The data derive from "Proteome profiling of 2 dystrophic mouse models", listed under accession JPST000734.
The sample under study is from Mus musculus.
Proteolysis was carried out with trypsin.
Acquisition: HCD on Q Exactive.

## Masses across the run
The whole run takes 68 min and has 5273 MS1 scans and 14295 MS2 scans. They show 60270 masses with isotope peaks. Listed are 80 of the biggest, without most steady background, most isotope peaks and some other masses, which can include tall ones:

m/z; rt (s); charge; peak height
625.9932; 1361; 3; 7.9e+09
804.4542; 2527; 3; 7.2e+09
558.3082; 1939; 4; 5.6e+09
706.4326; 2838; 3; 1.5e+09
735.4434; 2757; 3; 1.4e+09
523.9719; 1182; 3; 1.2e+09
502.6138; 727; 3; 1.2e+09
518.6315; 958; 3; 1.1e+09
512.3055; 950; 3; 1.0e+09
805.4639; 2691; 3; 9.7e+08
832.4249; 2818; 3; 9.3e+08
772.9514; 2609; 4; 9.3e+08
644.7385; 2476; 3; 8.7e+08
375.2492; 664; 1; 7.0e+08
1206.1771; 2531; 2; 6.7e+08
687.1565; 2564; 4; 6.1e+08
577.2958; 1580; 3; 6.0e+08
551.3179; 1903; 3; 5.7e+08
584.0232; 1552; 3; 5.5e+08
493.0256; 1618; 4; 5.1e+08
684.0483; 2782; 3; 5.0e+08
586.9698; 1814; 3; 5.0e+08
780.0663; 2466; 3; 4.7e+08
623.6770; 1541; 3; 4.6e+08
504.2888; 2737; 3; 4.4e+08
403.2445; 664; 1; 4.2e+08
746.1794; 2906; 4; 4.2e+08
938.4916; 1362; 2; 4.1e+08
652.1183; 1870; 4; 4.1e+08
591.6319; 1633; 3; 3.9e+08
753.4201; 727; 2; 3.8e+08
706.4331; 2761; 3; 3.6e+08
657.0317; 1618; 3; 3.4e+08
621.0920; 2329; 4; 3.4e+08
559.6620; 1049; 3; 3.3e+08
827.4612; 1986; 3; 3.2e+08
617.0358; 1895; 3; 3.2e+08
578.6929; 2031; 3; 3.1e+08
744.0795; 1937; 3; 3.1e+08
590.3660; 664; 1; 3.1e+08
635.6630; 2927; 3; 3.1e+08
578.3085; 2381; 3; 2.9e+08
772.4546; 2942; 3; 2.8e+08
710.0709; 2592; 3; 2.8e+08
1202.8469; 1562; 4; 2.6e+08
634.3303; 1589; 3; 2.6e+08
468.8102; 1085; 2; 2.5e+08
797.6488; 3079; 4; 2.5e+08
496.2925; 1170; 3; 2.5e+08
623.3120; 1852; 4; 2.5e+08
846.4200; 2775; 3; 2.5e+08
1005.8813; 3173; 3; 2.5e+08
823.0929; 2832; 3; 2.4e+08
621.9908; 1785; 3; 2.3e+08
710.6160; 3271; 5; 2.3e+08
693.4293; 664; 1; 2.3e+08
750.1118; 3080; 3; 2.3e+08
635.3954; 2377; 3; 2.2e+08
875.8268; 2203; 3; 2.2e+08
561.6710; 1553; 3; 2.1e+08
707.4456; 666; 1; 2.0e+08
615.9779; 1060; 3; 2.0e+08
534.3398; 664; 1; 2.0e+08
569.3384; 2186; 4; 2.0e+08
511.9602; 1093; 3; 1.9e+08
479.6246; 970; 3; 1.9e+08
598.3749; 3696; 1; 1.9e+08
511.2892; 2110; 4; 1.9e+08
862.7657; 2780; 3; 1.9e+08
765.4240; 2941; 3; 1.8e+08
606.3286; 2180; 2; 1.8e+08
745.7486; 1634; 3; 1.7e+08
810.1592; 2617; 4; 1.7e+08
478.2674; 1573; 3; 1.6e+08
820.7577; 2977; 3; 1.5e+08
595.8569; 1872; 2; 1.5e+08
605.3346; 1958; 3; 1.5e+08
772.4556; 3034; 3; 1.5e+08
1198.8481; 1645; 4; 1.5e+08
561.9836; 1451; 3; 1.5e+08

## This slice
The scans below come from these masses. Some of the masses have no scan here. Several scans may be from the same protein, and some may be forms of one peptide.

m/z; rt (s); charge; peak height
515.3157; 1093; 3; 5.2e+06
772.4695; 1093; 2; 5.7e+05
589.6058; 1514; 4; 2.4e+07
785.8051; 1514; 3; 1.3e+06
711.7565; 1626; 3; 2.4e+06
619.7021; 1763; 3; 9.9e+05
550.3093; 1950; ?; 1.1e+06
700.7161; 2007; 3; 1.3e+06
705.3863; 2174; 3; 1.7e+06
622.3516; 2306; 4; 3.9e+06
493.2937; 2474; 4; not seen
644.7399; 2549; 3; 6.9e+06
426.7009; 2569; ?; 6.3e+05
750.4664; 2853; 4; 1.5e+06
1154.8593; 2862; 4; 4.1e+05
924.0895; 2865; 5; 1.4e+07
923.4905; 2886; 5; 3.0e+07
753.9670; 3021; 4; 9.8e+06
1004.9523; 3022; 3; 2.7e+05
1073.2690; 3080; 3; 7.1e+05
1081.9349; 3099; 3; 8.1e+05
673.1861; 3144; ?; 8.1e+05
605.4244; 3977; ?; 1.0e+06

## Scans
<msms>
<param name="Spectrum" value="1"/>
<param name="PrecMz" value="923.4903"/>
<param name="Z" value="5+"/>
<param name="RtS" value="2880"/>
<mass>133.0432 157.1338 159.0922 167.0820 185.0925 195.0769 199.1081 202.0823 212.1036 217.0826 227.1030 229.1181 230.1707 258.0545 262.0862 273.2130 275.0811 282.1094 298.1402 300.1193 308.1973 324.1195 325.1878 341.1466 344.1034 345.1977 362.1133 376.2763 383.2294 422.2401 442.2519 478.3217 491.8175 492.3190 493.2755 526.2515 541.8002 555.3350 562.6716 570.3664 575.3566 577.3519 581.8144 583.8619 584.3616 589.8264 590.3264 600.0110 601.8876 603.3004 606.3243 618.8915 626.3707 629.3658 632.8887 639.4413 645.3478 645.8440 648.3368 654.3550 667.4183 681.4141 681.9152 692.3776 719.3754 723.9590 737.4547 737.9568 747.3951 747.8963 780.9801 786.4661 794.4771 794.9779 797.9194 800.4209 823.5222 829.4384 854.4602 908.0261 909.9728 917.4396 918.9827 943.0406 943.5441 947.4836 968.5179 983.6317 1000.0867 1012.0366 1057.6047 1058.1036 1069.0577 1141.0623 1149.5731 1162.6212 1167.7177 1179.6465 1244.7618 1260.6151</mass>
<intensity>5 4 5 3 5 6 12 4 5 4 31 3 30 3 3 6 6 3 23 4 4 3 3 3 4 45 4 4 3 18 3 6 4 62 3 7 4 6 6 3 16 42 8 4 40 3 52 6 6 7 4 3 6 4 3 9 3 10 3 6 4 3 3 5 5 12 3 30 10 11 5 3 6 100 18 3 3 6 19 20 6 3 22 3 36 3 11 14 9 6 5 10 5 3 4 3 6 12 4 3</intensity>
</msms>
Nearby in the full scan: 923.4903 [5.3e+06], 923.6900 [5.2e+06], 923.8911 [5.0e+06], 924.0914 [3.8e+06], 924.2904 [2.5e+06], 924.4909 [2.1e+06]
Assignment: [TMT6plex]-DPIAK[TMT6plex]PSPPINPEAIDTTC[Carbamidomethyl]NSVELTWQPPRHDGGSK[TMT6plex] at M+1 (98%)
From: Titin (Ttn, A2ASS6)
Matched peaks: 794.9779 b11 2+, 492.3190 b5 2+, 590.3264 y9 2+, 345.1977 b1, 577.3519 y4, 584.3616 b7 2+, 943.5441 b14 2+, 227.1030 int PE, 737.9568 b10 2+, 230.1707 whole tag, 298.1402 int PEA, 918.9827 y14 2+, 908.0261 b13 2+, 854.4602 y13 2+, 422.2401 int PPIN, 797.9194 y12 2+, 575.3566 b7-H2O 2+, 983.6317 b5, 199.1081 int PE-CO, 1179.6465 y9, 747.8963 y11 2+ isotope, 968.5179 y15 2+, 1058.1036 b16 2+ isotope, 645.8440 y10-NH3 2+, 747.3951 y11 2+, 639.4413 int PIAK[TMT6plex], 1000.0867 b15 2+, 581.8144 y9-NH3 2+, 526.2515 int PEAID, 603.3004 int PPRHD, 1012.0366 y16 2+, 829.4384 y6, 555.3350 b3, 626.3707 b4, 909.9728 y14-H2O 2+, 654.3550 y10 2+, 275.0811 int C[Carbamidomethyl]N, 1167.7177 b7, 1069.0577 y17 2+, 692.3776 y5, 133.0432 imm(C(cam)), 1057.6047 b16 2+, 159.0922 imm(W), 212.1036 int NP, 185.0925 int PS, 217.0826 int DT, 308.1973 int PPI, 362.1133 int C[Carbamidomethyl]NS, 202.0823 int NS, 376.2763 y1, 606.3243 int PSPPIN, 344.1034 int C[Carbamidomethyl]NS-H2O, 541.8002 y8 2+, 229.1181 int ID, 262.0862 int TC[Carbamidomethyl], 786.4661 b11-NH3 2+, 645.3478 y10-H2O 2+, 823.5222 int PIAK[TMT6plex]PS, 632.8887 b8 2+, 325.1878 int PIN, 341.1466 int NPE, 681.9152 b9 2+ isotope, 1162.6212 y9-NH3, 648.3368 int PPINPE, 167.0820 int PS-H2O, 681.4141 b9 2+, 493.2755 y7 2+, 442.2519 b2

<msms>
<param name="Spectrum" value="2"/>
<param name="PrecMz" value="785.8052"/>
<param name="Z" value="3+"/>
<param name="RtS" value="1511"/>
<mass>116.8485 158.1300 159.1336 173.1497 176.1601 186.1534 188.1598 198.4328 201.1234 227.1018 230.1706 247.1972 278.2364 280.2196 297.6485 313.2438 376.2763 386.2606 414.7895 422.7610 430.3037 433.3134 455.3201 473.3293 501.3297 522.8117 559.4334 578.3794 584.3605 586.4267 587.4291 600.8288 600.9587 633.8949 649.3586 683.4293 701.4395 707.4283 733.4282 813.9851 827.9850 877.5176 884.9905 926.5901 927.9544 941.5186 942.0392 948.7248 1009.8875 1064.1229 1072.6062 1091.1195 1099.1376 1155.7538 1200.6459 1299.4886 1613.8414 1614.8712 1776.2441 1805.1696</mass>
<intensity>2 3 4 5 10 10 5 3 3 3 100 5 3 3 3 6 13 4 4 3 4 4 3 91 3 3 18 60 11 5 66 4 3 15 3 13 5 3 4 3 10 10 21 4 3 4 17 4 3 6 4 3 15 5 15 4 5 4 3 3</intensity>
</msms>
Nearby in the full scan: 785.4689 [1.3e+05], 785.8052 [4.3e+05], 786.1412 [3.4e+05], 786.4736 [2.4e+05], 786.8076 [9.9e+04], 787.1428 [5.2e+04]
Assignment: [TMT6plex]-K[TMT6plex]PEEEEPK[TMT6plex]VEPK[TMT6plex] (99%)
From: Titin (Ttn, A2ASS6)
Matched peaks: 230.1706 whole tag, 473.3293 y2, 587.4291 b1, 578.3794 y6 2+, 884.9905 y11 2+, 559.4334 a1, 942.0392 b10 2+, 1200.6459 b6, 633.8949 y7-H2O 2+, 683.4293 y4-H2O, 376.2763 y1, 584.3605 y3-H2O, 877.5176 b9 2+, 827.9850 b8 2+, 701.4395 y4, 1155.7538 y6, 600.8288 b6 2+, 455.3201 y2-H2O, 649.3586 b7 2+, 707.4283 y8 2+, 227.1018 int PE

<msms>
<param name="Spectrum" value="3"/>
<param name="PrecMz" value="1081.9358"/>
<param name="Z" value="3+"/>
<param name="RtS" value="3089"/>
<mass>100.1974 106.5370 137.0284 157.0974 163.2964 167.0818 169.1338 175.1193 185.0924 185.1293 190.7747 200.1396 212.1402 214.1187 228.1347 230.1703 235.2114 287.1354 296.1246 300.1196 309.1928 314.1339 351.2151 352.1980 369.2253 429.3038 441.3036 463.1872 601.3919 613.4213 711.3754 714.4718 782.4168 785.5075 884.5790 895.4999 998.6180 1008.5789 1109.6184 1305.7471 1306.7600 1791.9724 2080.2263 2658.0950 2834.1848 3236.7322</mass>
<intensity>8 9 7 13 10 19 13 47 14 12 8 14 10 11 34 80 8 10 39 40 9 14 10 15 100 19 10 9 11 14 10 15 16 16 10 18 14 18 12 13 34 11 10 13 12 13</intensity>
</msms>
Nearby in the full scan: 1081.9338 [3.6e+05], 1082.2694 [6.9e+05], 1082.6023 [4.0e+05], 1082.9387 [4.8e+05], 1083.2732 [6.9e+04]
Assignment: AIAK[TMT6plex]TAVNISQPSEPSDPVTILAENVPPR (99%)
From: Titin (Ttn, A2ASS6)
Matched peaks: 369.2253 y3, 230.1703 whole tag, 175.1193 y1, 300.1196 int PSD, 296.1246 int PSE-H2O, 1008.5789 y9, 895.4999 y8, 782.4168 y7, 785.5075 b6, 714.4718 b5, 352.1980 y3-NH3, 613.4213 b4, 314.1339 int PSE, 998.6180 b8, 1305.7471 y12, 1109.6184 y10, 185.1293 b2, 711.3754 y6, 351.2151 y3-H2O, 884.5790 b7

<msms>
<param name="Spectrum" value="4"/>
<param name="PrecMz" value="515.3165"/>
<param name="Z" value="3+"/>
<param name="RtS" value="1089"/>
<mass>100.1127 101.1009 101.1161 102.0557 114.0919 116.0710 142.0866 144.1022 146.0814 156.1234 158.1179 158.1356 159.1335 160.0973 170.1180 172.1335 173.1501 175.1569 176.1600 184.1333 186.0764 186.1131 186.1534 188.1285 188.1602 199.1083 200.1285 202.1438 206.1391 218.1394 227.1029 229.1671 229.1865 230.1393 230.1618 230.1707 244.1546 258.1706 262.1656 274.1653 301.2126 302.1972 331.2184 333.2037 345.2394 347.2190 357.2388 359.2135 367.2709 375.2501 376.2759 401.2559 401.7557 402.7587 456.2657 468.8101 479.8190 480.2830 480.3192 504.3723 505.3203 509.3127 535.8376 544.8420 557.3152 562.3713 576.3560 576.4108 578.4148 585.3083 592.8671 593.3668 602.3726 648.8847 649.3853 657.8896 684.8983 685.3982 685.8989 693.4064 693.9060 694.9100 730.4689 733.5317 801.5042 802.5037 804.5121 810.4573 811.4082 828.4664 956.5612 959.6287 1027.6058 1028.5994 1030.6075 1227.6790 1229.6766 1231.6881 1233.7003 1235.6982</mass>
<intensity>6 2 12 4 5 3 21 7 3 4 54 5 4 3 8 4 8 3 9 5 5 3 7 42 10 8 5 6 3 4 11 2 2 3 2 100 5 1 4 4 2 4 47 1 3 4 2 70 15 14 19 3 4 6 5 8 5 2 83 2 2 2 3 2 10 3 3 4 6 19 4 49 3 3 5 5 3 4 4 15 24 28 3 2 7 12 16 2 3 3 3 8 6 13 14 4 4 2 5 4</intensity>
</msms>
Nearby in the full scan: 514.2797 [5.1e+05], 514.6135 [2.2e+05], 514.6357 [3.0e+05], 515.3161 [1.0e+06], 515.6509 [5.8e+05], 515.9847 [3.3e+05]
Assignment: [TMT6plex]-EPEPEK[TMT6plex]K[TMT6plex] (95%)
From: Titin (Ttn, A2ASS6)
Matched peaks: 230.1707 whole tag, 480.3192 y4 2+, 359.2135 b1, 593.3668 y6 2+, 331.2184 a1, 376.2759 y1, 585.3083 b3, 367.2709 y2 2+, 557.3152 a3, 959.6287 y4, 456.2657 b2, 102.0557 imm(E), 811.4082 b5, 535.8376 y5-H2O 2+, 544.8420 y5 2+, 733.5317 y2, 509.3127 prec-H2O 3+, 810.4573 int PEPEK[TMT6plex]

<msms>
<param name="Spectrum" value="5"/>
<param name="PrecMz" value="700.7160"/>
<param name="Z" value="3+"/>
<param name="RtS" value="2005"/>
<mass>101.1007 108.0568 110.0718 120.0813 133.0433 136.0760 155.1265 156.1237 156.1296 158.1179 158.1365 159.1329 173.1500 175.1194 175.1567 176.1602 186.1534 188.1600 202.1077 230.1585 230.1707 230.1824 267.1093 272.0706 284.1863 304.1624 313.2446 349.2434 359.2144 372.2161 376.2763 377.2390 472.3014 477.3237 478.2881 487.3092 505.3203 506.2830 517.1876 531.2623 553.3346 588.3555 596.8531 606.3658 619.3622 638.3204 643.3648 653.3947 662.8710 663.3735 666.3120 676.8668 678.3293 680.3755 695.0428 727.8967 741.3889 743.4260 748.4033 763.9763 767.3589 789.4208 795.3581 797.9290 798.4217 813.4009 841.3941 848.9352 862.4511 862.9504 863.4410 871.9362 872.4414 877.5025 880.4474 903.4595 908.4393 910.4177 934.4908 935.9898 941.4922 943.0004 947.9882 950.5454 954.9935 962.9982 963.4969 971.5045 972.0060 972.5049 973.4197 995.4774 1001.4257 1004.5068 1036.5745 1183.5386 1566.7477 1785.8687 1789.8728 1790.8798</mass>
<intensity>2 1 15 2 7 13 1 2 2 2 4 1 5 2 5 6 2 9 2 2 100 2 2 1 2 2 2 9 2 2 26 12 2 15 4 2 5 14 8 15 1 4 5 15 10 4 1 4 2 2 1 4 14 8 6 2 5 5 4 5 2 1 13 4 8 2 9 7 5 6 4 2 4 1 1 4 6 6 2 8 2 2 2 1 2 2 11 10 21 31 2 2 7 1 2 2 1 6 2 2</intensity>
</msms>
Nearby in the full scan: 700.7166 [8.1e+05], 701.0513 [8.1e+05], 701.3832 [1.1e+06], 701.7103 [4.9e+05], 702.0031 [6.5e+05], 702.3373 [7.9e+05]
Assignment: [TMT6plex]-FEC[Carbamidomethyl]EISK[TMT6plex]ENEK[TMT6plex] (99%)
From: Titin (Ttn, A2ASS6)
Matched peaks: 230.1707 whole tag, 376.2763 y1, 506.2830 b2, 795.3581 b4, 377.2390 b1, 619.3622 y3, 349.2434 a1, 133.0433 imm(C(cam)), 908.4393 b5, 862.9504 y10 2+ isotope, 695.0428 prec-NH3 3+, 505.3203 y2, 862.4511 y10 2+, 741.3889 b8 2+, 596.8531 y6 2+, 748.4033 y4, 638.3204 a3, 478.2881 a2, 676.8668 b7 2+, 797.9290 y9 2+, 653.3947 y7 2+, 120.0813 imm(F), 995.4774 b6, 487.3092 y2-H2O, 767.3589 a4, 666.3120 b3, 553.3346 y5 2+, 880.4474 a5

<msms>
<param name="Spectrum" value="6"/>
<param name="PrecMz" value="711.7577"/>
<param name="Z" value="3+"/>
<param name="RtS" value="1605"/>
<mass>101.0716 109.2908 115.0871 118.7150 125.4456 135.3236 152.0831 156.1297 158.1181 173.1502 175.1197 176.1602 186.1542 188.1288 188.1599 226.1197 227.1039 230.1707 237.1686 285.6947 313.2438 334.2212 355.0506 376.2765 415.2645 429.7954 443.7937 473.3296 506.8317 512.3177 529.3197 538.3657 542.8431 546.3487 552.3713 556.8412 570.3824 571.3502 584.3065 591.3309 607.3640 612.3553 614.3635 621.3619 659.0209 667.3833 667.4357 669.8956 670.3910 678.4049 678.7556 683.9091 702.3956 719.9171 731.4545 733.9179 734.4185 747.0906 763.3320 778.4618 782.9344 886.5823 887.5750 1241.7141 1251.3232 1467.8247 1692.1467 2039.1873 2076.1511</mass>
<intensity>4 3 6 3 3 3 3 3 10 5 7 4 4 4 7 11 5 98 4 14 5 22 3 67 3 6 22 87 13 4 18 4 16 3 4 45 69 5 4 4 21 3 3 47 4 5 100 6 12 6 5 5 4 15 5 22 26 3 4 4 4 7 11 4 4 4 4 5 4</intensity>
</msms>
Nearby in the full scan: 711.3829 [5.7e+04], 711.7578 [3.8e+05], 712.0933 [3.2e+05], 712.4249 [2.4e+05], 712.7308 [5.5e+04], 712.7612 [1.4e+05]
Assignment: [TMT6plex]-AK[Succinyl]K[TMT6plex]PEEPQPPPK[TMT6plex] (90%)
From: Titin (Ttn, A2ASS6)
Matched peaks: 667.4357 y4, 230.1707 whole tag, 473.3296 y2, 570.3824 y3, 376.2765 y1, 621.3619 b6 2+, 556.8412 b5 2+, 734.4185 b8 2+ isotope, 334.2212 y4 2+, 733.9179 b8 2+, 443.7937 b3 2+, 529.3197 b2, 285.6947 y3 2+, 226.1197 int PQ, 886.5823 b3, 227.1039 int PE, 778.4618 y5-NH3, 1241.7141 b6, 237.1686 y2 2+, 101.0716 imm(Q), 552.3713 y3-H2O, 612.3553 b6-H2O 2+

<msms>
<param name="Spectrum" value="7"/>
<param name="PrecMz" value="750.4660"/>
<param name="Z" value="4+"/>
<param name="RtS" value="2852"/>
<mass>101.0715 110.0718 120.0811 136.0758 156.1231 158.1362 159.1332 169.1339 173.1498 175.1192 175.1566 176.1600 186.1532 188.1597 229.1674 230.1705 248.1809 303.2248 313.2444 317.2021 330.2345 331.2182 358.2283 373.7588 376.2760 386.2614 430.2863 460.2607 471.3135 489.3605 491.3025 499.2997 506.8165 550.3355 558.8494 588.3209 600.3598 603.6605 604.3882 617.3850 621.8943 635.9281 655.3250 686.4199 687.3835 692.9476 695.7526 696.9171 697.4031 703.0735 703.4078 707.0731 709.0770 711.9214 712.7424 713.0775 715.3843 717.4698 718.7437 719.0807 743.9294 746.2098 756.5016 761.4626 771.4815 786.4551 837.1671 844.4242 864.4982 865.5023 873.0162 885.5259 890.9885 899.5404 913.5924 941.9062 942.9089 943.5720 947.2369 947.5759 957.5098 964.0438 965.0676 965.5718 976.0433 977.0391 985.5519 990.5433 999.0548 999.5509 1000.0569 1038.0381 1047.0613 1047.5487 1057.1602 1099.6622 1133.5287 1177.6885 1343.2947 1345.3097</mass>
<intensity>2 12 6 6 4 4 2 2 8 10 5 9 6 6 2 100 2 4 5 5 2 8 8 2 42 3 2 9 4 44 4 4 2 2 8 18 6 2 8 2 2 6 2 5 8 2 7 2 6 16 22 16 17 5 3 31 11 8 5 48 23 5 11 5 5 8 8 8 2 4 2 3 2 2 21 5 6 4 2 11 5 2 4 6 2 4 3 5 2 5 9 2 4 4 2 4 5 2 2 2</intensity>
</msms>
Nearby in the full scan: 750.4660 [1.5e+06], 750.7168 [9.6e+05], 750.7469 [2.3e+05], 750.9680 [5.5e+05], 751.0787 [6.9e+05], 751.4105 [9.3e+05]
Assignment: [TMT6plex]-TEEVVVK[TMT6plex]EDLQK[TMT6plex]PVLDLK[TMT6plex] (99%)
From: Titin (Ttn, A2ASS6)
Matched peaks: 230.1705 whole tag, 489.3605 y2, 376.2760 y1, 913.5924 y6, 756.5016 y9 2+, 460.2607 b2, 331.2182 b1, 604.3882 y3, 717.4698 y4, 635.9281 y7 2+, 761.4626 b14 3+, 746.2098 prec-NH3 4+, 303.2248 a1, 1057.1602 y12 2+, 101.0715 imm(Q)

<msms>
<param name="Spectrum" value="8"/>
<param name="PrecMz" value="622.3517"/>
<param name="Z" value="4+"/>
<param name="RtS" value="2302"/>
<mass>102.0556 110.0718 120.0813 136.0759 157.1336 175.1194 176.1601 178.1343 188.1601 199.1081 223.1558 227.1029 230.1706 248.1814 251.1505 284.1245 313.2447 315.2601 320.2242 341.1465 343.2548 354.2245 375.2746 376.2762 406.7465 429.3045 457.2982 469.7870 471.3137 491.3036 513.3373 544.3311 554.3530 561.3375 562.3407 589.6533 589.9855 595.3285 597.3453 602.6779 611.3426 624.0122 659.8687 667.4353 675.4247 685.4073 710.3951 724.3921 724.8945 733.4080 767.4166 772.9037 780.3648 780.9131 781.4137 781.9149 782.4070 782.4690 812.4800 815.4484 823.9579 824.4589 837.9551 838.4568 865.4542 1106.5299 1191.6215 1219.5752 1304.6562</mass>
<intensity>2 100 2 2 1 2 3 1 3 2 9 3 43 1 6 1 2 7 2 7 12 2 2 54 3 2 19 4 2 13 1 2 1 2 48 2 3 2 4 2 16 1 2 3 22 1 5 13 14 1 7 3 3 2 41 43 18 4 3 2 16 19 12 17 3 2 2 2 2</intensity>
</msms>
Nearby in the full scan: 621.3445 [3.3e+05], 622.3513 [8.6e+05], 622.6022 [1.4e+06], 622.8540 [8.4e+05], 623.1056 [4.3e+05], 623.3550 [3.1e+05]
Assignment: [TMT6plex]-INPIDRPGEPENLHIADK[TMT6plex] (99%)
From: Titin (Ttn, A2ASS6)
Matched peaks: 110.0718 imm(H), 376.2762 y1, 562.3407 y3, 230.1706 whole tag, 781.9149 b12 2+ isotope, 781.4137 b12 2+, 675.4247 y4, 457.2982 b2, 838.4568 b13 2+ isotope, 611.3426 b9 2+, 724.8945 b11 2+ isotope, 491.3036 y2, 724.3921 b11 2+, 343.2548 b1, 837.9551 b13 2+, 223.1558 int LH-CO, 341.1465 int PEN, 315.2601 a1, 251.1505 int LH, 782.4690 b5, 469.7870 b6 2+, 812.4800 y5, 772.9037 b12-NH3 2+, 227.1029 int EP, 406.7465 y5 2+, 667.4353 b4, 199.1081 int EP-CO, 659.8687 b10 2+, 429.3045 a2, 102.0556 imm(E), 544.3311 y3-H2O, 284.1245 int PGE, 554.3530 b3

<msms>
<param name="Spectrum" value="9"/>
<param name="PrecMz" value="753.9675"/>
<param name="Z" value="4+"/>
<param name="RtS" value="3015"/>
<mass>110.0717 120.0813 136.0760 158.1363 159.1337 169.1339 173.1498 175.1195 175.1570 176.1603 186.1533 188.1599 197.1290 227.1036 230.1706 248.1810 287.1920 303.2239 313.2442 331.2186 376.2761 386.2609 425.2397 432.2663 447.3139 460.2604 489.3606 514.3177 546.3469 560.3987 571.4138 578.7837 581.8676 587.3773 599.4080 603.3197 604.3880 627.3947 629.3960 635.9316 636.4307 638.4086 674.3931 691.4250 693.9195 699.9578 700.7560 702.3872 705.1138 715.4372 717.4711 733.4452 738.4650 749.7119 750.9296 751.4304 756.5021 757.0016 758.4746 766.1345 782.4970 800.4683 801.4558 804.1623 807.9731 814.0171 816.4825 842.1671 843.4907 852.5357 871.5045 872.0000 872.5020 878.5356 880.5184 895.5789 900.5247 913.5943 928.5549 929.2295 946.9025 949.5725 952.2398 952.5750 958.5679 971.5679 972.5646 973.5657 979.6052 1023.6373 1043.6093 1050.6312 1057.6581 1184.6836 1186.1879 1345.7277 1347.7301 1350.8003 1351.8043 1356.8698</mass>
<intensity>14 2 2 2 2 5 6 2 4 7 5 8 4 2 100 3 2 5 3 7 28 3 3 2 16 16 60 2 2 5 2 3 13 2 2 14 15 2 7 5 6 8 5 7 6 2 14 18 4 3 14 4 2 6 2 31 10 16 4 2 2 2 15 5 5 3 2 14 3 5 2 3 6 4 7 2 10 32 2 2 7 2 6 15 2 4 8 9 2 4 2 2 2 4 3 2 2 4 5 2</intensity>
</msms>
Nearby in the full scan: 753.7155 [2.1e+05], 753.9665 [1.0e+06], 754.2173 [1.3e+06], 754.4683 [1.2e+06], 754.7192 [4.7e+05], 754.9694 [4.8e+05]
Relative to scan 7, this peptide measures about 14.01 Da heavier. Recurring here: that scan's b2, y1, y2, y3, y4, y6, y7 2+ and y9 2+. Shifted by that mass, divided by the ion's charge: that scan's b14 3+ to 766.1345.
Assignment: [TMT6plex]-TEE[Methyl]VVVK[TMT6plex]EDLQK[TMT6plex]PVLDLK[TMT6plex] (85%)
From: Titin (Ttn, A2ASS6)
Matched peaks: 230.1706 whole tag, 489.3606 y2, 913.5943 y6, 751.4304 b9 2+, 376.2761 y1, 702.3872 b4, 757.0016 y9 2+ isotope, 460.2604 b2, 604.3880 y3, 801.4558 b5, 717.4711 y4, 700.7560 b12 3+, 603.3197 b3, 842.1671 b16 3+, 756.5021 y9 2+, 900.5247 b6, 331.2186 b1, 629.3960 b7 2+, 636.4307 y7 2+ isotope, 693.9195 b8 2+, 749.7119 prec-NH3 4+, 807.9731 b10 2+, 303.2239 a1, 169.1339 int PV-CO, 635.9316 y7 2+, 674.3931 a4, 878.5356 y11 2+, 197.1290 int PV, 705.1138 y12 3+, 425.2397 int PVLD, 872.0000 b11 2+, 814.0171 y10 2+, 599.4080 int LQK[TMT6plex], 766.1345 b14 3+, 432.2663 a2, 699.9578 y8 2+, 895.5789 y6-H2O, 1050.6312 b12 2+

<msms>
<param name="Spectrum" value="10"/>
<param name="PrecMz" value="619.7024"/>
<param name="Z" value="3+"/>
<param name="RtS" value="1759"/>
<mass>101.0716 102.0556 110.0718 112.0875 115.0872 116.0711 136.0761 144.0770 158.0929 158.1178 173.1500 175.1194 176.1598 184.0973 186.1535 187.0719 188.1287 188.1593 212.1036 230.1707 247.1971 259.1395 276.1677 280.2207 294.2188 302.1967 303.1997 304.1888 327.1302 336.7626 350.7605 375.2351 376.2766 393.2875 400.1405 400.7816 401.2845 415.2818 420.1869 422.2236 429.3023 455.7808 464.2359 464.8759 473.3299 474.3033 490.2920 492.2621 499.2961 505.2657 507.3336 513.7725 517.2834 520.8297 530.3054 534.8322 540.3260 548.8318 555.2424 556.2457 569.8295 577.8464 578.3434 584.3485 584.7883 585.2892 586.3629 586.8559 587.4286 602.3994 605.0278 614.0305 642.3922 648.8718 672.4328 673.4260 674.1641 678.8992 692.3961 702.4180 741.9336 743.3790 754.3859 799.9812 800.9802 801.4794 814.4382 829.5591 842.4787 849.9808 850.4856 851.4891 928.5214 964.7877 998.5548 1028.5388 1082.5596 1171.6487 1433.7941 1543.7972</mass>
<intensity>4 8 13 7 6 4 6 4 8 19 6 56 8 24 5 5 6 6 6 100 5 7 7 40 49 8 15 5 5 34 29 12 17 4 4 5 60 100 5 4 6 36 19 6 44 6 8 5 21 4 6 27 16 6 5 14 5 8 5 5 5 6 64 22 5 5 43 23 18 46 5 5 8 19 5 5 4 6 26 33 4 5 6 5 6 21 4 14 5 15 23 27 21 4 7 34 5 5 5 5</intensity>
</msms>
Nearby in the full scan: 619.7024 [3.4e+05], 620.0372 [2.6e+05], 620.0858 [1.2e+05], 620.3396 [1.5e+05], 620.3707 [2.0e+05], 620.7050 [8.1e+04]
Assignment: [TMT6plex]-K[TMT6plex]LEPNDK[Succinyl]VVTR (90%)
From: Titin (Ttn, A2ASS6)
Matched peaks: 415.2818 b3 2+, 230.1707 whole tag, 578.3434 b6 2+, 175.1194 y1, 294.2188 b1 2+, 1028.5388 y8, 702.4180 y5, 350.7605 b2 2+, 692.3961 b7 2+, 587.4286 b1, 829.5591 b3, 375.2351 y3, 102.0556 imm(E), 158.0929 y1-NH3, 276.1677 y2, 112.0875 imm(R-NH3), 259.1395 y2-NH3, 520.8297 b5 2+, 474.3033 y4, 569.8295 b6-NH3 2+, 327.1302 int PND, 614.0305 prec-NH3 3+, 555.2424 int PNDK[Succinyl], 741.9336 b8 2+

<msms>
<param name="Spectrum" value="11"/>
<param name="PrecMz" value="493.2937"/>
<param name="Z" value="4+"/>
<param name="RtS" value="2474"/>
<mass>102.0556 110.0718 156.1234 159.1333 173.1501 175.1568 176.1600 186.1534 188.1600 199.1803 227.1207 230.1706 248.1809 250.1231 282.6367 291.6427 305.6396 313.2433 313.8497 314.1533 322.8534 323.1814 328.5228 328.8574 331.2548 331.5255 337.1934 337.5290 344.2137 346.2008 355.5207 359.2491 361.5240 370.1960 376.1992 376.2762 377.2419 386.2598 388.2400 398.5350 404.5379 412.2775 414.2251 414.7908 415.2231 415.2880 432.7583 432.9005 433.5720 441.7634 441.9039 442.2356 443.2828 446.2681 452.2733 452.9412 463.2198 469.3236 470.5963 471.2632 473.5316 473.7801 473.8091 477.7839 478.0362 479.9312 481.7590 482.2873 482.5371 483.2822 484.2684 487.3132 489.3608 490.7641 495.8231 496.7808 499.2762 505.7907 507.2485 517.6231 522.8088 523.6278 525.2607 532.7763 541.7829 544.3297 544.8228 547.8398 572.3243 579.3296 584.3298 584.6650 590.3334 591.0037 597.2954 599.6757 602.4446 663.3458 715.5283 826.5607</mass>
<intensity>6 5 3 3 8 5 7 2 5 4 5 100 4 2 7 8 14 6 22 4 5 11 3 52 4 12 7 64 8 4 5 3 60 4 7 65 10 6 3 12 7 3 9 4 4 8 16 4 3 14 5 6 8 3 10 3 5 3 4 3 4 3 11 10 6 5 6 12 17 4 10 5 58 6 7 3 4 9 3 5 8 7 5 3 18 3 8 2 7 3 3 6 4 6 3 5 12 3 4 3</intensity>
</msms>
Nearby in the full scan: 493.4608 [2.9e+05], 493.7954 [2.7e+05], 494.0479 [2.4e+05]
Assignment: [TMT6plex]-TGVEK[TMT6plex]DEIILK[TMT6plex] with a calcium ion in place of two protons (+37.947 Da); the site is not settled (90%)
From: Titin (Ttn, A2ASS6)
Matched peaks: 230.1706 whole tag, 376.2762 y1, 489.3608 y2, 432.7583 y5-H2O 2+, 441.7634 y5 2+, 602.4446 y3, 452.2733 y7 3+, 544.8228 b6 2+, 490.7641 y6-NH3 2+, 102.0556 imm(E), 487.3132 b3, 715.5283 y4, 499.2762 y6 2+, 507.2485 int E[Cation:Ca]IIL, 359.2491 y1-NH3, 388.2400 b2

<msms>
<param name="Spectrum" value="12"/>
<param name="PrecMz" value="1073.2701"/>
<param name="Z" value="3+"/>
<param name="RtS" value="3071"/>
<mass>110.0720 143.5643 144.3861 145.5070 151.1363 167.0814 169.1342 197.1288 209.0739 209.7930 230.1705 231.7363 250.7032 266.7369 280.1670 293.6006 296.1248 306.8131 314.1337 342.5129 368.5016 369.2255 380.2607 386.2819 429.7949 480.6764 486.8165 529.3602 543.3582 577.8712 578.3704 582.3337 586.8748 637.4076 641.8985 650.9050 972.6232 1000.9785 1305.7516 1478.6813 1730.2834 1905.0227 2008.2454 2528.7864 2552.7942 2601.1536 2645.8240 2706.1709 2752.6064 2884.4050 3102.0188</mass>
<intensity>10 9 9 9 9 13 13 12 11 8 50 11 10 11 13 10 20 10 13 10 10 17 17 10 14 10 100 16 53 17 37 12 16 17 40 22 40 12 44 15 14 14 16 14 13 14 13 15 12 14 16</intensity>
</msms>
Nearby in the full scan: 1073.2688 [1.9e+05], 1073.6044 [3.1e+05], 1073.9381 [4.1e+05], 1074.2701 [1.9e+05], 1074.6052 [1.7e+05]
Relative to scan 3, this peptide measures about 26.00 Da lighter. Shared peaks include scan 3's y3 and y12. Shifted by that mass: scan 3's b8 to 972.6232 (b5 here).
Assignment: [TMT6plex]-K[TMT6plex]TAVNISQPSEPSDPVTILAENVPPR (90%)
From: Titin (Ttn, A2ASS6)
Matched peaks: 486.8165 b5 2+, 543.3582 b6 2+, 230.1705 whole tag, 1305.7516 y12, 641.8985 b8-H2O 2+, 972.6232 b5, 650.9050 b8 2+, 296.1248 int PSE-H2O, 577.8712 b7-H2O 2+, 380.2607 b3 2+, 369.2255 y3, 586.8748 b7 2+, 429.7949 b4 2+, 314.1337 int PSE, 169.1342 int PV-CO, 582.3337 y5, 197.1288 int PV

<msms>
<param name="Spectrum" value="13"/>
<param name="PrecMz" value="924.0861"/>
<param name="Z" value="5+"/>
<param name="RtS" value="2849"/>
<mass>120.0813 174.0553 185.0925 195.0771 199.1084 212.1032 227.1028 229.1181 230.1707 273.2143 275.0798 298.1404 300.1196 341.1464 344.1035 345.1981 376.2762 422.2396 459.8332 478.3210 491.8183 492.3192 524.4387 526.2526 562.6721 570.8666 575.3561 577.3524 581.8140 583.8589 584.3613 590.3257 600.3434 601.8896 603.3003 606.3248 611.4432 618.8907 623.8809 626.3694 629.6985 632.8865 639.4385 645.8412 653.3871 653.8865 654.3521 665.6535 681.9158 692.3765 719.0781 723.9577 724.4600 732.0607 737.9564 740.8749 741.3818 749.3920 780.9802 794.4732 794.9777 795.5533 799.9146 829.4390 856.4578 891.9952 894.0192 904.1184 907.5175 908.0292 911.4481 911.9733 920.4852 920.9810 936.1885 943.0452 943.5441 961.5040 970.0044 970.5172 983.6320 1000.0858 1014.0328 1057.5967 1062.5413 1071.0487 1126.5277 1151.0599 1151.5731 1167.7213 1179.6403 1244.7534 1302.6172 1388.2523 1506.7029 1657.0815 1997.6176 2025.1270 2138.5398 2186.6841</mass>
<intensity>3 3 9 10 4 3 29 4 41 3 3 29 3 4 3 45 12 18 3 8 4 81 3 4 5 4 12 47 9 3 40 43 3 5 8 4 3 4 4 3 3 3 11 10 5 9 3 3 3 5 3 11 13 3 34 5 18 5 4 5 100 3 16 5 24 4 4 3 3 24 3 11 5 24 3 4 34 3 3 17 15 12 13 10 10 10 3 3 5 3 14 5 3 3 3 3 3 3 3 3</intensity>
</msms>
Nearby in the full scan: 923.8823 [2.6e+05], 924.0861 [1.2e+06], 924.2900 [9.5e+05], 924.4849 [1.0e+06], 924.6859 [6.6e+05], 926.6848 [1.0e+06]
Assignment: [TMT6plex]-DPIAK[TMT6plex]PSPPINPEAIDTTC[Carbamidomethyl]NSVELTW[Trp->Kynurenin]QPPRHDGGSK[TMT6plex] (90%)
From: Titin (Ttn, A2ASS6)
Matched peaks: 794.9777 b11 2+, 492.3192 b5 2+, 577.3524 y4, 345.1981 b1, 590.3257 y9 2+, 230.1707 whole tag, 584.3613 b7 2+, 943.5441 b14 2+, 737.9564 b10 2+, 298.1404 int PEA, 227.1028 int PE, 920.9810 y14 2+, 856.4578 y13 2+, 908.0292 b13 2+, 422.2396 int PPIN, 970.5172 y15 2+, 799.9146 y12 2+, 983.6320 b5, 1179.6403 y9, 1014.0328 y16 2+, 575.3561 b7-H2O 2+, 376.2762 y1, 1000.0858 b15 2+, 639.4385 int PIAK[TMT6plex], 911.9733 y14-H2O 2+, 645.8412 y10-NH3 2+, 1062.5413 y17-NH3 2+, 1057.5967 b16 2+, 1071.0487 y17 2+, 185.0925 int PS, 581.8140 y9-NH3 2+, 603.3003 int PPRHD, 692.3765 y5, 920.4852 prec-H2O 5+, 740.8749 y11-NH3 2+, 829.4390 y6, 749.3920 y11 2+, 229.1181 int ID, 526.2526 int PEAID, 606.3248 int PSPPIN, 199.1084 int PE-CO, 341.1464 int NPE, 623.8809 b8-H2O 2+, 1167.7213 b7, 654.3521 y10 2+, 632.8865 b8 2+, 212.1032 int NP, 1151.0599 y18 2+, 626.3694 b4, 275.0798 int C[Carbamidomethyl]N, 961.5040 y15-H2O 2+

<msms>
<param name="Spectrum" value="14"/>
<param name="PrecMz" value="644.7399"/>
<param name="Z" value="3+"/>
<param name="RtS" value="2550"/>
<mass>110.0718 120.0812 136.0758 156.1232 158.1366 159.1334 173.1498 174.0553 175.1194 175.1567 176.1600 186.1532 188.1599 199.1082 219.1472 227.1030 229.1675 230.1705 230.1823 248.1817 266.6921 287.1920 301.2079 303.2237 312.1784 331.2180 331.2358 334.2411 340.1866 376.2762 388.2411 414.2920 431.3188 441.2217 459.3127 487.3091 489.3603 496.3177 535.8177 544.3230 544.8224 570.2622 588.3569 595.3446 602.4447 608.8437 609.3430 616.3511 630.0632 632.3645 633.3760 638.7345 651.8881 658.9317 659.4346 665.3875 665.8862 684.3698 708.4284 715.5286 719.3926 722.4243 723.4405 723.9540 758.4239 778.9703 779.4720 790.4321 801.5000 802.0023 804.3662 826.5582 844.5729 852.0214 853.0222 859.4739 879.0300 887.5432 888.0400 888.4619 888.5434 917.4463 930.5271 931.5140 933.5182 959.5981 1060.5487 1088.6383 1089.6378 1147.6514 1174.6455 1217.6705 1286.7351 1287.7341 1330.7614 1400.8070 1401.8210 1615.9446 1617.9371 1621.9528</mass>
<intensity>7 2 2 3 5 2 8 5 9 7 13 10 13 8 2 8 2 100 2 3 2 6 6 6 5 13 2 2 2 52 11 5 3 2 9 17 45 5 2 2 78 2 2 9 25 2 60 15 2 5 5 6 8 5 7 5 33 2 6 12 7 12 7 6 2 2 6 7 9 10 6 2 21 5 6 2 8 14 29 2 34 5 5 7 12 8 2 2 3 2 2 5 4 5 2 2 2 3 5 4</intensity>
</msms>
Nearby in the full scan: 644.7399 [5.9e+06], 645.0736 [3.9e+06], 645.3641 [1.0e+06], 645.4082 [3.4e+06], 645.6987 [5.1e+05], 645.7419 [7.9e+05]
Against scan 11, the neutral mass is about 37.95 Da lighter. The peaks in common include that scan's b2, b3, b6 2+, y1, y2, y3 and y4.
Assignment: [TMT6plex]-TGVEK[TMT6plex]DEIILK[TMT6plex] (99%)
From: Titin (Ttn, A2ASS6)
Matched peaks: 230.1705 whole tag, 544.8224 b6 2+, 609.3430 b7 2+, 376.2762 y1, 489.3603 y2, 665.8862 b8 2+, 602.4447 y3, 844.5729 y5, 487.3091 b3, 616.3511 b4, 331.2180 b1, 722.4243 b9 2+, 715.5286 y4, 388.2411 b2, 802.0023 y10 2+ isotope, 801.5000 y10 2+, 459.3127 a3, 959.5981 y6, 659.4346 y7 2+ isotope, 303.2237 a1, 638.7345 prec-H2O 3+, 658.9317 y7 2+, 1217.6705 b7, 1089.6378 b6 isotope, 588.3569 a4, 1330.7614 b8, 535.8177 b6-H2O 2+, 1088.6383 b6, 778.9703 b10 2+, 826.5582 y5-H2O

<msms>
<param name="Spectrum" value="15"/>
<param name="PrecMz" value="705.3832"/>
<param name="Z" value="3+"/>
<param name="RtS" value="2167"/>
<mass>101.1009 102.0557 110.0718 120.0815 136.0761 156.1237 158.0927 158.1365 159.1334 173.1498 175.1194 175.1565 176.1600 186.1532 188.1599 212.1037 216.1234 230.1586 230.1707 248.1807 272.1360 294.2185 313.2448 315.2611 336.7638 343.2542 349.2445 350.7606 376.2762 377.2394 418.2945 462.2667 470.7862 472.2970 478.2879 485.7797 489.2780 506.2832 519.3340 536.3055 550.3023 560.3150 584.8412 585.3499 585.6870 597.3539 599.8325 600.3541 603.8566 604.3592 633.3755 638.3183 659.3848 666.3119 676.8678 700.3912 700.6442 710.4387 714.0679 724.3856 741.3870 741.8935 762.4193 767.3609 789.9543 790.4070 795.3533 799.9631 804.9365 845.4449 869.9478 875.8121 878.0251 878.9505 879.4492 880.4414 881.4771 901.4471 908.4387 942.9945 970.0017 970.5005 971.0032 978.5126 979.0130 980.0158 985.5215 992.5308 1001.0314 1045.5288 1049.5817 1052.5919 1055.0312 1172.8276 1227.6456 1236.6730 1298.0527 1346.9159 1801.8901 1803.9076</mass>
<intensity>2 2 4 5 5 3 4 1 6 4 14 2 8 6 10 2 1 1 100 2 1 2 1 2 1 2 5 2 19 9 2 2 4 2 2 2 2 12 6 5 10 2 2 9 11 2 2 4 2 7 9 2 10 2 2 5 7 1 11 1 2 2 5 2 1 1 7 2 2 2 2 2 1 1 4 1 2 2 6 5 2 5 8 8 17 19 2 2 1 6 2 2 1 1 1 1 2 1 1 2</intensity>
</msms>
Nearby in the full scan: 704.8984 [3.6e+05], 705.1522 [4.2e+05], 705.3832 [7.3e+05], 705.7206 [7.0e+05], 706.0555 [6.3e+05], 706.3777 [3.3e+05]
Relative to scan 5, the neutral mass is about 14.00 Da heavier. The peaks in common include that scan's b1, b2, b3, b4, b5, b7 2+, b8 2+ and y1. Moved by the same mass, divided by the ion's charge: that scan's y2 to 519.3340, y3 to 633.3755, y4 to 762.4193, y6 2+ to 603.8566, y9 2+ to 804.9365.
Assignment: [TMT6plex]-FEC[Carbamidomethyl]EISK[TMT6plex]ENE[Methyl]K[TMT6plex] (90%)
From: Titin (Ttn, A2ASS6)
Matched peaks: 230.1707 whole tag, 376.2762 y1, 506.2832 b2, 633.3755 y3, 377.2394 b1, 795.3533 b4, 519.3340 y2, 908.4387 b5, 349.2445 a1, 762.4193 y4, 120.0815 imm(F), 804.9365 y9 2+, 767.3609 a4, 603.8566 y6 2+, 666.3119 b3, 869.9478 b10 2+, 478.2879 a2, 741.8935 b8 2+ isotope, 676.8678 b7 2+, 638.3183 a3, 102.0557 imm(E), 741.3870 b8 2+, 880.4414 a5

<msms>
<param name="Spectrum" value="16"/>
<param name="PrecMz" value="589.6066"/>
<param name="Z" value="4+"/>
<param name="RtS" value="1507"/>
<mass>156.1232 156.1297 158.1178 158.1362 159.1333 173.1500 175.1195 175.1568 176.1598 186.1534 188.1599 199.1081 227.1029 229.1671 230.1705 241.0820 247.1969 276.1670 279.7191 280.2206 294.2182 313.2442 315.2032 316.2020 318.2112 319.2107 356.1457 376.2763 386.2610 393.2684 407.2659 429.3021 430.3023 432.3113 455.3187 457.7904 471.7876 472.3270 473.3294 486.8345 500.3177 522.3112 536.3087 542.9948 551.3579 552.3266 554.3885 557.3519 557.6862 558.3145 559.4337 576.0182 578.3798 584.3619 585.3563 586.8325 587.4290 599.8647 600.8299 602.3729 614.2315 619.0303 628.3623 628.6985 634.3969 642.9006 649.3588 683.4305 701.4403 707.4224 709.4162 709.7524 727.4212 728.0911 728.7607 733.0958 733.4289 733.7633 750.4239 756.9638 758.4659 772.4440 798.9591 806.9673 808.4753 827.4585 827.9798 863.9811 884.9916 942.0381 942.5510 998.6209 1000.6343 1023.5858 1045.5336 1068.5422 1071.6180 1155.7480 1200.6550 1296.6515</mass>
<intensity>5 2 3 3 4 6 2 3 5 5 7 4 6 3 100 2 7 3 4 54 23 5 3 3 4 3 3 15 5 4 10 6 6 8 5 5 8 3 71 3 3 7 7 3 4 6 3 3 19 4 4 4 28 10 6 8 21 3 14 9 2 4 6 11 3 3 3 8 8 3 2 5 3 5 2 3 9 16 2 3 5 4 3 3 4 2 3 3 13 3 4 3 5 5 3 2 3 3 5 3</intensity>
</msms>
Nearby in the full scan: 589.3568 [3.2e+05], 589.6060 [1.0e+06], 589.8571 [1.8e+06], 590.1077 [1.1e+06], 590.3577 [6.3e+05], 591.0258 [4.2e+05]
The same neutral mass as scan 2, at another charge and at about the same time. Recurring here: scan 2's b10 2+, y1, y2, y4, y6, y6 2+, y8 2+ and y11 2+.
Assignment: [TMT6plex]-K[TMT6plex]PEEEEPK[TMT6plex]VEPK[TMT6plex] (99%)
From: Titin (Ttn, A2ASS6)
Matched peaks: 230.1705 whole tag, 473.3294 y2, 578.3798 y6 2+, 294.2182 b1 2+, 587.4290 b1, 376.2763 y1, 600.8299 b6 2+, 884.9916 y11 2+, 628.6985 b10 3+ isotope, 407.2659 b3 2+, 584.3619 y3-H2O, 602.3729 y3, 683.4305 y4-H2O, 701.4403 y4, 471.7876 b4 2+, 536.3087 b5 2+, 552.3266 b8 3+, 628.3623 b10 3+, 1200.6550 b6, 455.3187 y2-H2O, 559.4337 a1, 642.9006 y7 2+, 707.4224 y8 2+, 649.3588 b7 2+, 1071.6180 b5, 1155.7480 y6, 942.0381 b10 2+, 554.3885 int PK[TMT6plex]V, 827.9798 b8 2+, 356.1457 int PEE, 827.4585 y10-H2O 2+, 614.2315 int PEEEE

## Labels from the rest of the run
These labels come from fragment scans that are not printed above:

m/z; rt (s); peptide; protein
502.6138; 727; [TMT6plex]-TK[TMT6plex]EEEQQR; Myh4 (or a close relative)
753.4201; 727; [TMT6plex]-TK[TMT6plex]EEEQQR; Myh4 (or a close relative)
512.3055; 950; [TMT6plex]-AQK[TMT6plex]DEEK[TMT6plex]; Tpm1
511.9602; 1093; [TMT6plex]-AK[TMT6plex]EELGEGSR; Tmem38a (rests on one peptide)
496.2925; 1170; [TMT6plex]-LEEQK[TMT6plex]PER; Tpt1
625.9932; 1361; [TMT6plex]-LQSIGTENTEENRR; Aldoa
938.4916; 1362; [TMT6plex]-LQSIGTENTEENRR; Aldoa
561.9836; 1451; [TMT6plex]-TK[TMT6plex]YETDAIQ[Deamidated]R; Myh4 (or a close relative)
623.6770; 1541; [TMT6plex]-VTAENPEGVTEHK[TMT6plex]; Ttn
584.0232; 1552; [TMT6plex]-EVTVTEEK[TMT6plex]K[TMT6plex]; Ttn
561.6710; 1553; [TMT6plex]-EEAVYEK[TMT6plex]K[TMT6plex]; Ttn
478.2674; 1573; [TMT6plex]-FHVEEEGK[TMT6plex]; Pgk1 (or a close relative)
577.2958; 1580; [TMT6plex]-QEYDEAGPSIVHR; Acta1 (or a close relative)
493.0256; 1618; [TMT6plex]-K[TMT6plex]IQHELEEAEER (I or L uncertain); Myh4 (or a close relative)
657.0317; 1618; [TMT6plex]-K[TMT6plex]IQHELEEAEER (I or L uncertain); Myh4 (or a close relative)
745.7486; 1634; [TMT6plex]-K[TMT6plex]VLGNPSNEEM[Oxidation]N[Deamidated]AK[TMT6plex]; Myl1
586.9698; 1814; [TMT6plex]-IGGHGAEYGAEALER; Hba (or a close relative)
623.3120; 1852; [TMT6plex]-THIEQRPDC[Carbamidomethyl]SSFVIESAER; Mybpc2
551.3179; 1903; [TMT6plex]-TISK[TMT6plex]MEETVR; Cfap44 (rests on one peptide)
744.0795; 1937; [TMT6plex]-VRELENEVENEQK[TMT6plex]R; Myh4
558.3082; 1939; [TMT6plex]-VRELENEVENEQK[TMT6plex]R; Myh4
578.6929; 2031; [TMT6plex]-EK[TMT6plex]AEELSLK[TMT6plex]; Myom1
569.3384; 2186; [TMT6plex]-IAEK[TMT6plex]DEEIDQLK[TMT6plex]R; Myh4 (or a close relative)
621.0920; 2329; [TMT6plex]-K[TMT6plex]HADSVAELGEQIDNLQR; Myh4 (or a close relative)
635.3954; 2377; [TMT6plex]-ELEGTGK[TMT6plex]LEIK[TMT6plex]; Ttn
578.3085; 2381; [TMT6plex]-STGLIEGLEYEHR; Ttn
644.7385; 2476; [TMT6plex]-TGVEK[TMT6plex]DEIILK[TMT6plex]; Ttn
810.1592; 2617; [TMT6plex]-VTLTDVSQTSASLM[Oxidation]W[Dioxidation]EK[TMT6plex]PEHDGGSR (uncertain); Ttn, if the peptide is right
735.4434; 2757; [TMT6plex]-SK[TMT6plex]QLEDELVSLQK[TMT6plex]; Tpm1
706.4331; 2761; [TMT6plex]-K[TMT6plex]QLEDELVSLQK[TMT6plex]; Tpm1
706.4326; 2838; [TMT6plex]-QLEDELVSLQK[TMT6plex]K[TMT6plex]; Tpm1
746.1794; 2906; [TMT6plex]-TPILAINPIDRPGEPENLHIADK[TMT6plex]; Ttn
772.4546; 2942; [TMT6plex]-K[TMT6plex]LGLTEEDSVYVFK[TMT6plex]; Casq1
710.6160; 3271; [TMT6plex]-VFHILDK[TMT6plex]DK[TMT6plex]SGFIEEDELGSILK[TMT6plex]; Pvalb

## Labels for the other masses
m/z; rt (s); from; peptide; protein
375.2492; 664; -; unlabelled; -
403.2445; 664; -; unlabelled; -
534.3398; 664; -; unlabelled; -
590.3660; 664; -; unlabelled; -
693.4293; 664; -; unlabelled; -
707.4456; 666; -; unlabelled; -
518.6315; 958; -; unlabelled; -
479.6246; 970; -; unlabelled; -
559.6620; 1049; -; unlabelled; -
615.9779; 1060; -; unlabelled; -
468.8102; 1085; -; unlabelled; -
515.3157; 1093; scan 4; [TMT6plex]-EPEPEK[TMT6plex]K[TMT6plex]; Ttn
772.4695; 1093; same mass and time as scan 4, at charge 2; [TMT6plex]-EPEPEK[TMT6plex]K[TMT6plex]; Ttn
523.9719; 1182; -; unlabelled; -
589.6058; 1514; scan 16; [TMT6plex]-K[TMT6plex]PEEEEPK[TMT6plex]VEPK[TMT6plex]; Ttn
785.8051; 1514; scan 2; [TMT6plex]-K[TMT6plex]PEEEEPK[TMT6plex]VEPK[TMT6plex]; Ttn
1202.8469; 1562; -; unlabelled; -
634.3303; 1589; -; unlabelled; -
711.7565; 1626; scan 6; [TMT6plex]-AK[Succinyl]K[TMT6plex]PEEPQPPPK[TMT6plex]; Ttn
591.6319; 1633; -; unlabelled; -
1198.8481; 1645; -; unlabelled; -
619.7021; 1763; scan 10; [TMT6plex]-K[TMT6plex]LEPNDK[Succinyl]VVTR; Ttn
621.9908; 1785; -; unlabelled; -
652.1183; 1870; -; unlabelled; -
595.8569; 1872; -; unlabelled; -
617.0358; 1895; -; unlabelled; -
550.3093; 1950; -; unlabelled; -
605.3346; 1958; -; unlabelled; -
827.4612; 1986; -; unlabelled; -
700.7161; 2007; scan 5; [TMT6plex]-FEC[Carbamidomethyl]EISK[TMT6plex]ENEK[TMT6plex]; Ttn
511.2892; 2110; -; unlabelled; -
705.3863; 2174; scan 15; [TMT6plex]-FEC[Carbamidomethyl]EISK[TMT6plex]ENE[Methyl]K[TMT6plex]; Ttn
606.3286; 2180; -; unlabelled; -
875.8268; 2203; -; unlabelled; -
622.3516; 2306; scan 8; [TMT6plex]-INPIDRPGEPENLHIADK[TMT6plex]; Ttn
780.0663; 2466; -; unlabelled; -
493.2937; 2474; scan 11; [TMT6plex]-TGVEK[TMT6plex]DEIILK[TMT6plex] plus a calcium ion in place of two protons (+37.947 Da), site not determined; Ttn
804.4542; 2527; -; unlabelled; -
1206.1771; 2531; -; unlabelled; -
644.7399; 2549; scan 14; [TMT6plex]-TGVEK[TMT6plex]DEIILK[TMT6plex]; Ttn
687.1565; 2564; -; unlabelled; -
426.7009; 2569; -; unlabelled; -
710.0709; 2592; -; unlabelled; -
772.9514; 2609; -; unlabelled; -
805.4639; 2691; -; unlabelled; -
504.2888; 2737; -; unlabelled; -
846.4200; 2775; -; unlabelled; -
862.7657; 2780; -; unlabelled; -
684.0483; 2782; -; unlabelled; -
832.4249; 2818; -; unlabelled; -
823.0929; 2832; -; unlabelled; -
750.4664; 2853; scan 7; [TMT6plex]-TEEVVVK[TMT6plex]EDLQK[TMT6plex]PVLDLK[TMT6plex]; Ttn
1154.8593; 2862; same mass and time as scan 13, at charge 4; [TMT6plex]-DPIAK[TMT6plex]PSPPINPEAIDTTC[Carbamidomethyl]NSVELTW[Trp->Kynurenin]QPPRHDGGSK[TMT6plex]; Ttn
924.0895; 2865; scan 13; [TMT6plex]-DPIAK[TMT6plex]PSPPINPEAIDTTC[Carbamidomethyl]NSVELTW[Trp->Kynurenin]QPPRHDGGSK[TMT6plex]; Ttn
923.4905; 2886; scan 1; [TMT6plex]-DPIAK[TMT6plex]PSPPINPEAIDTTC[Carbamidomethyl]NSVELTWQPPRHDGGSK[TMT6plex] at M+1; Ttn
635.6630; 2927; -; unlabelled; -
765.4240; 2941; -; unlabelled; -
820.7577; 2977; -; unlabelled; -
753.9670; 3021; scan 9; [TMT6plex]-TEE[Methyl]VVVK[TMT6plex]EDLQK[TMT6plex]PVLDLK[TMT6plex]; Ttn
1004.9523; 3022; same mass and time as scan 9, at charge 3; [TMT6plex]-TEE[Methyl]VVVK[TMT6plex]EDLQK[TMT6plex]PVLDLK[TMT6plex]; Ttn
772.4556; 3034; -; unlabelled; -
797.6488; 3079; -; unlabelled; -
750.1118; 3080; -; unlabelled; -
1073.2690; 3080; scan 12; [TMT6plex]-K[TMT6plex]TAVNISQPSEPSDPVTILAENVPPR; Ttn
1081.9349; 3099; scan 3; AIAK[TMT6plex]TAVNISQPSEPSDPVTILAENVPPR; Ttn
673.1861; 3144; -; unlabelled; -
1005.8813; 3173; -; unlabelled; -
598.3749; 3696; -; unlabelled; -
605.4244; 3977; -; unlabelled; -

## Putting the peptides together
- Scans 1, 2, 3, 4, 5, 6, 7, 8, 9, 10, 11, 12, 13, 14, 15 and 16: 11 peptides of Titin (Ttn, A2ASS6). These scans cover residues 12655-12661, 12747-12758, 12763-12774, 13462-13472, 14023-14033, 14182-14192, 18897-18932, 19884-19901, 19978-19995 and 21055-21083 of its 35213 residues.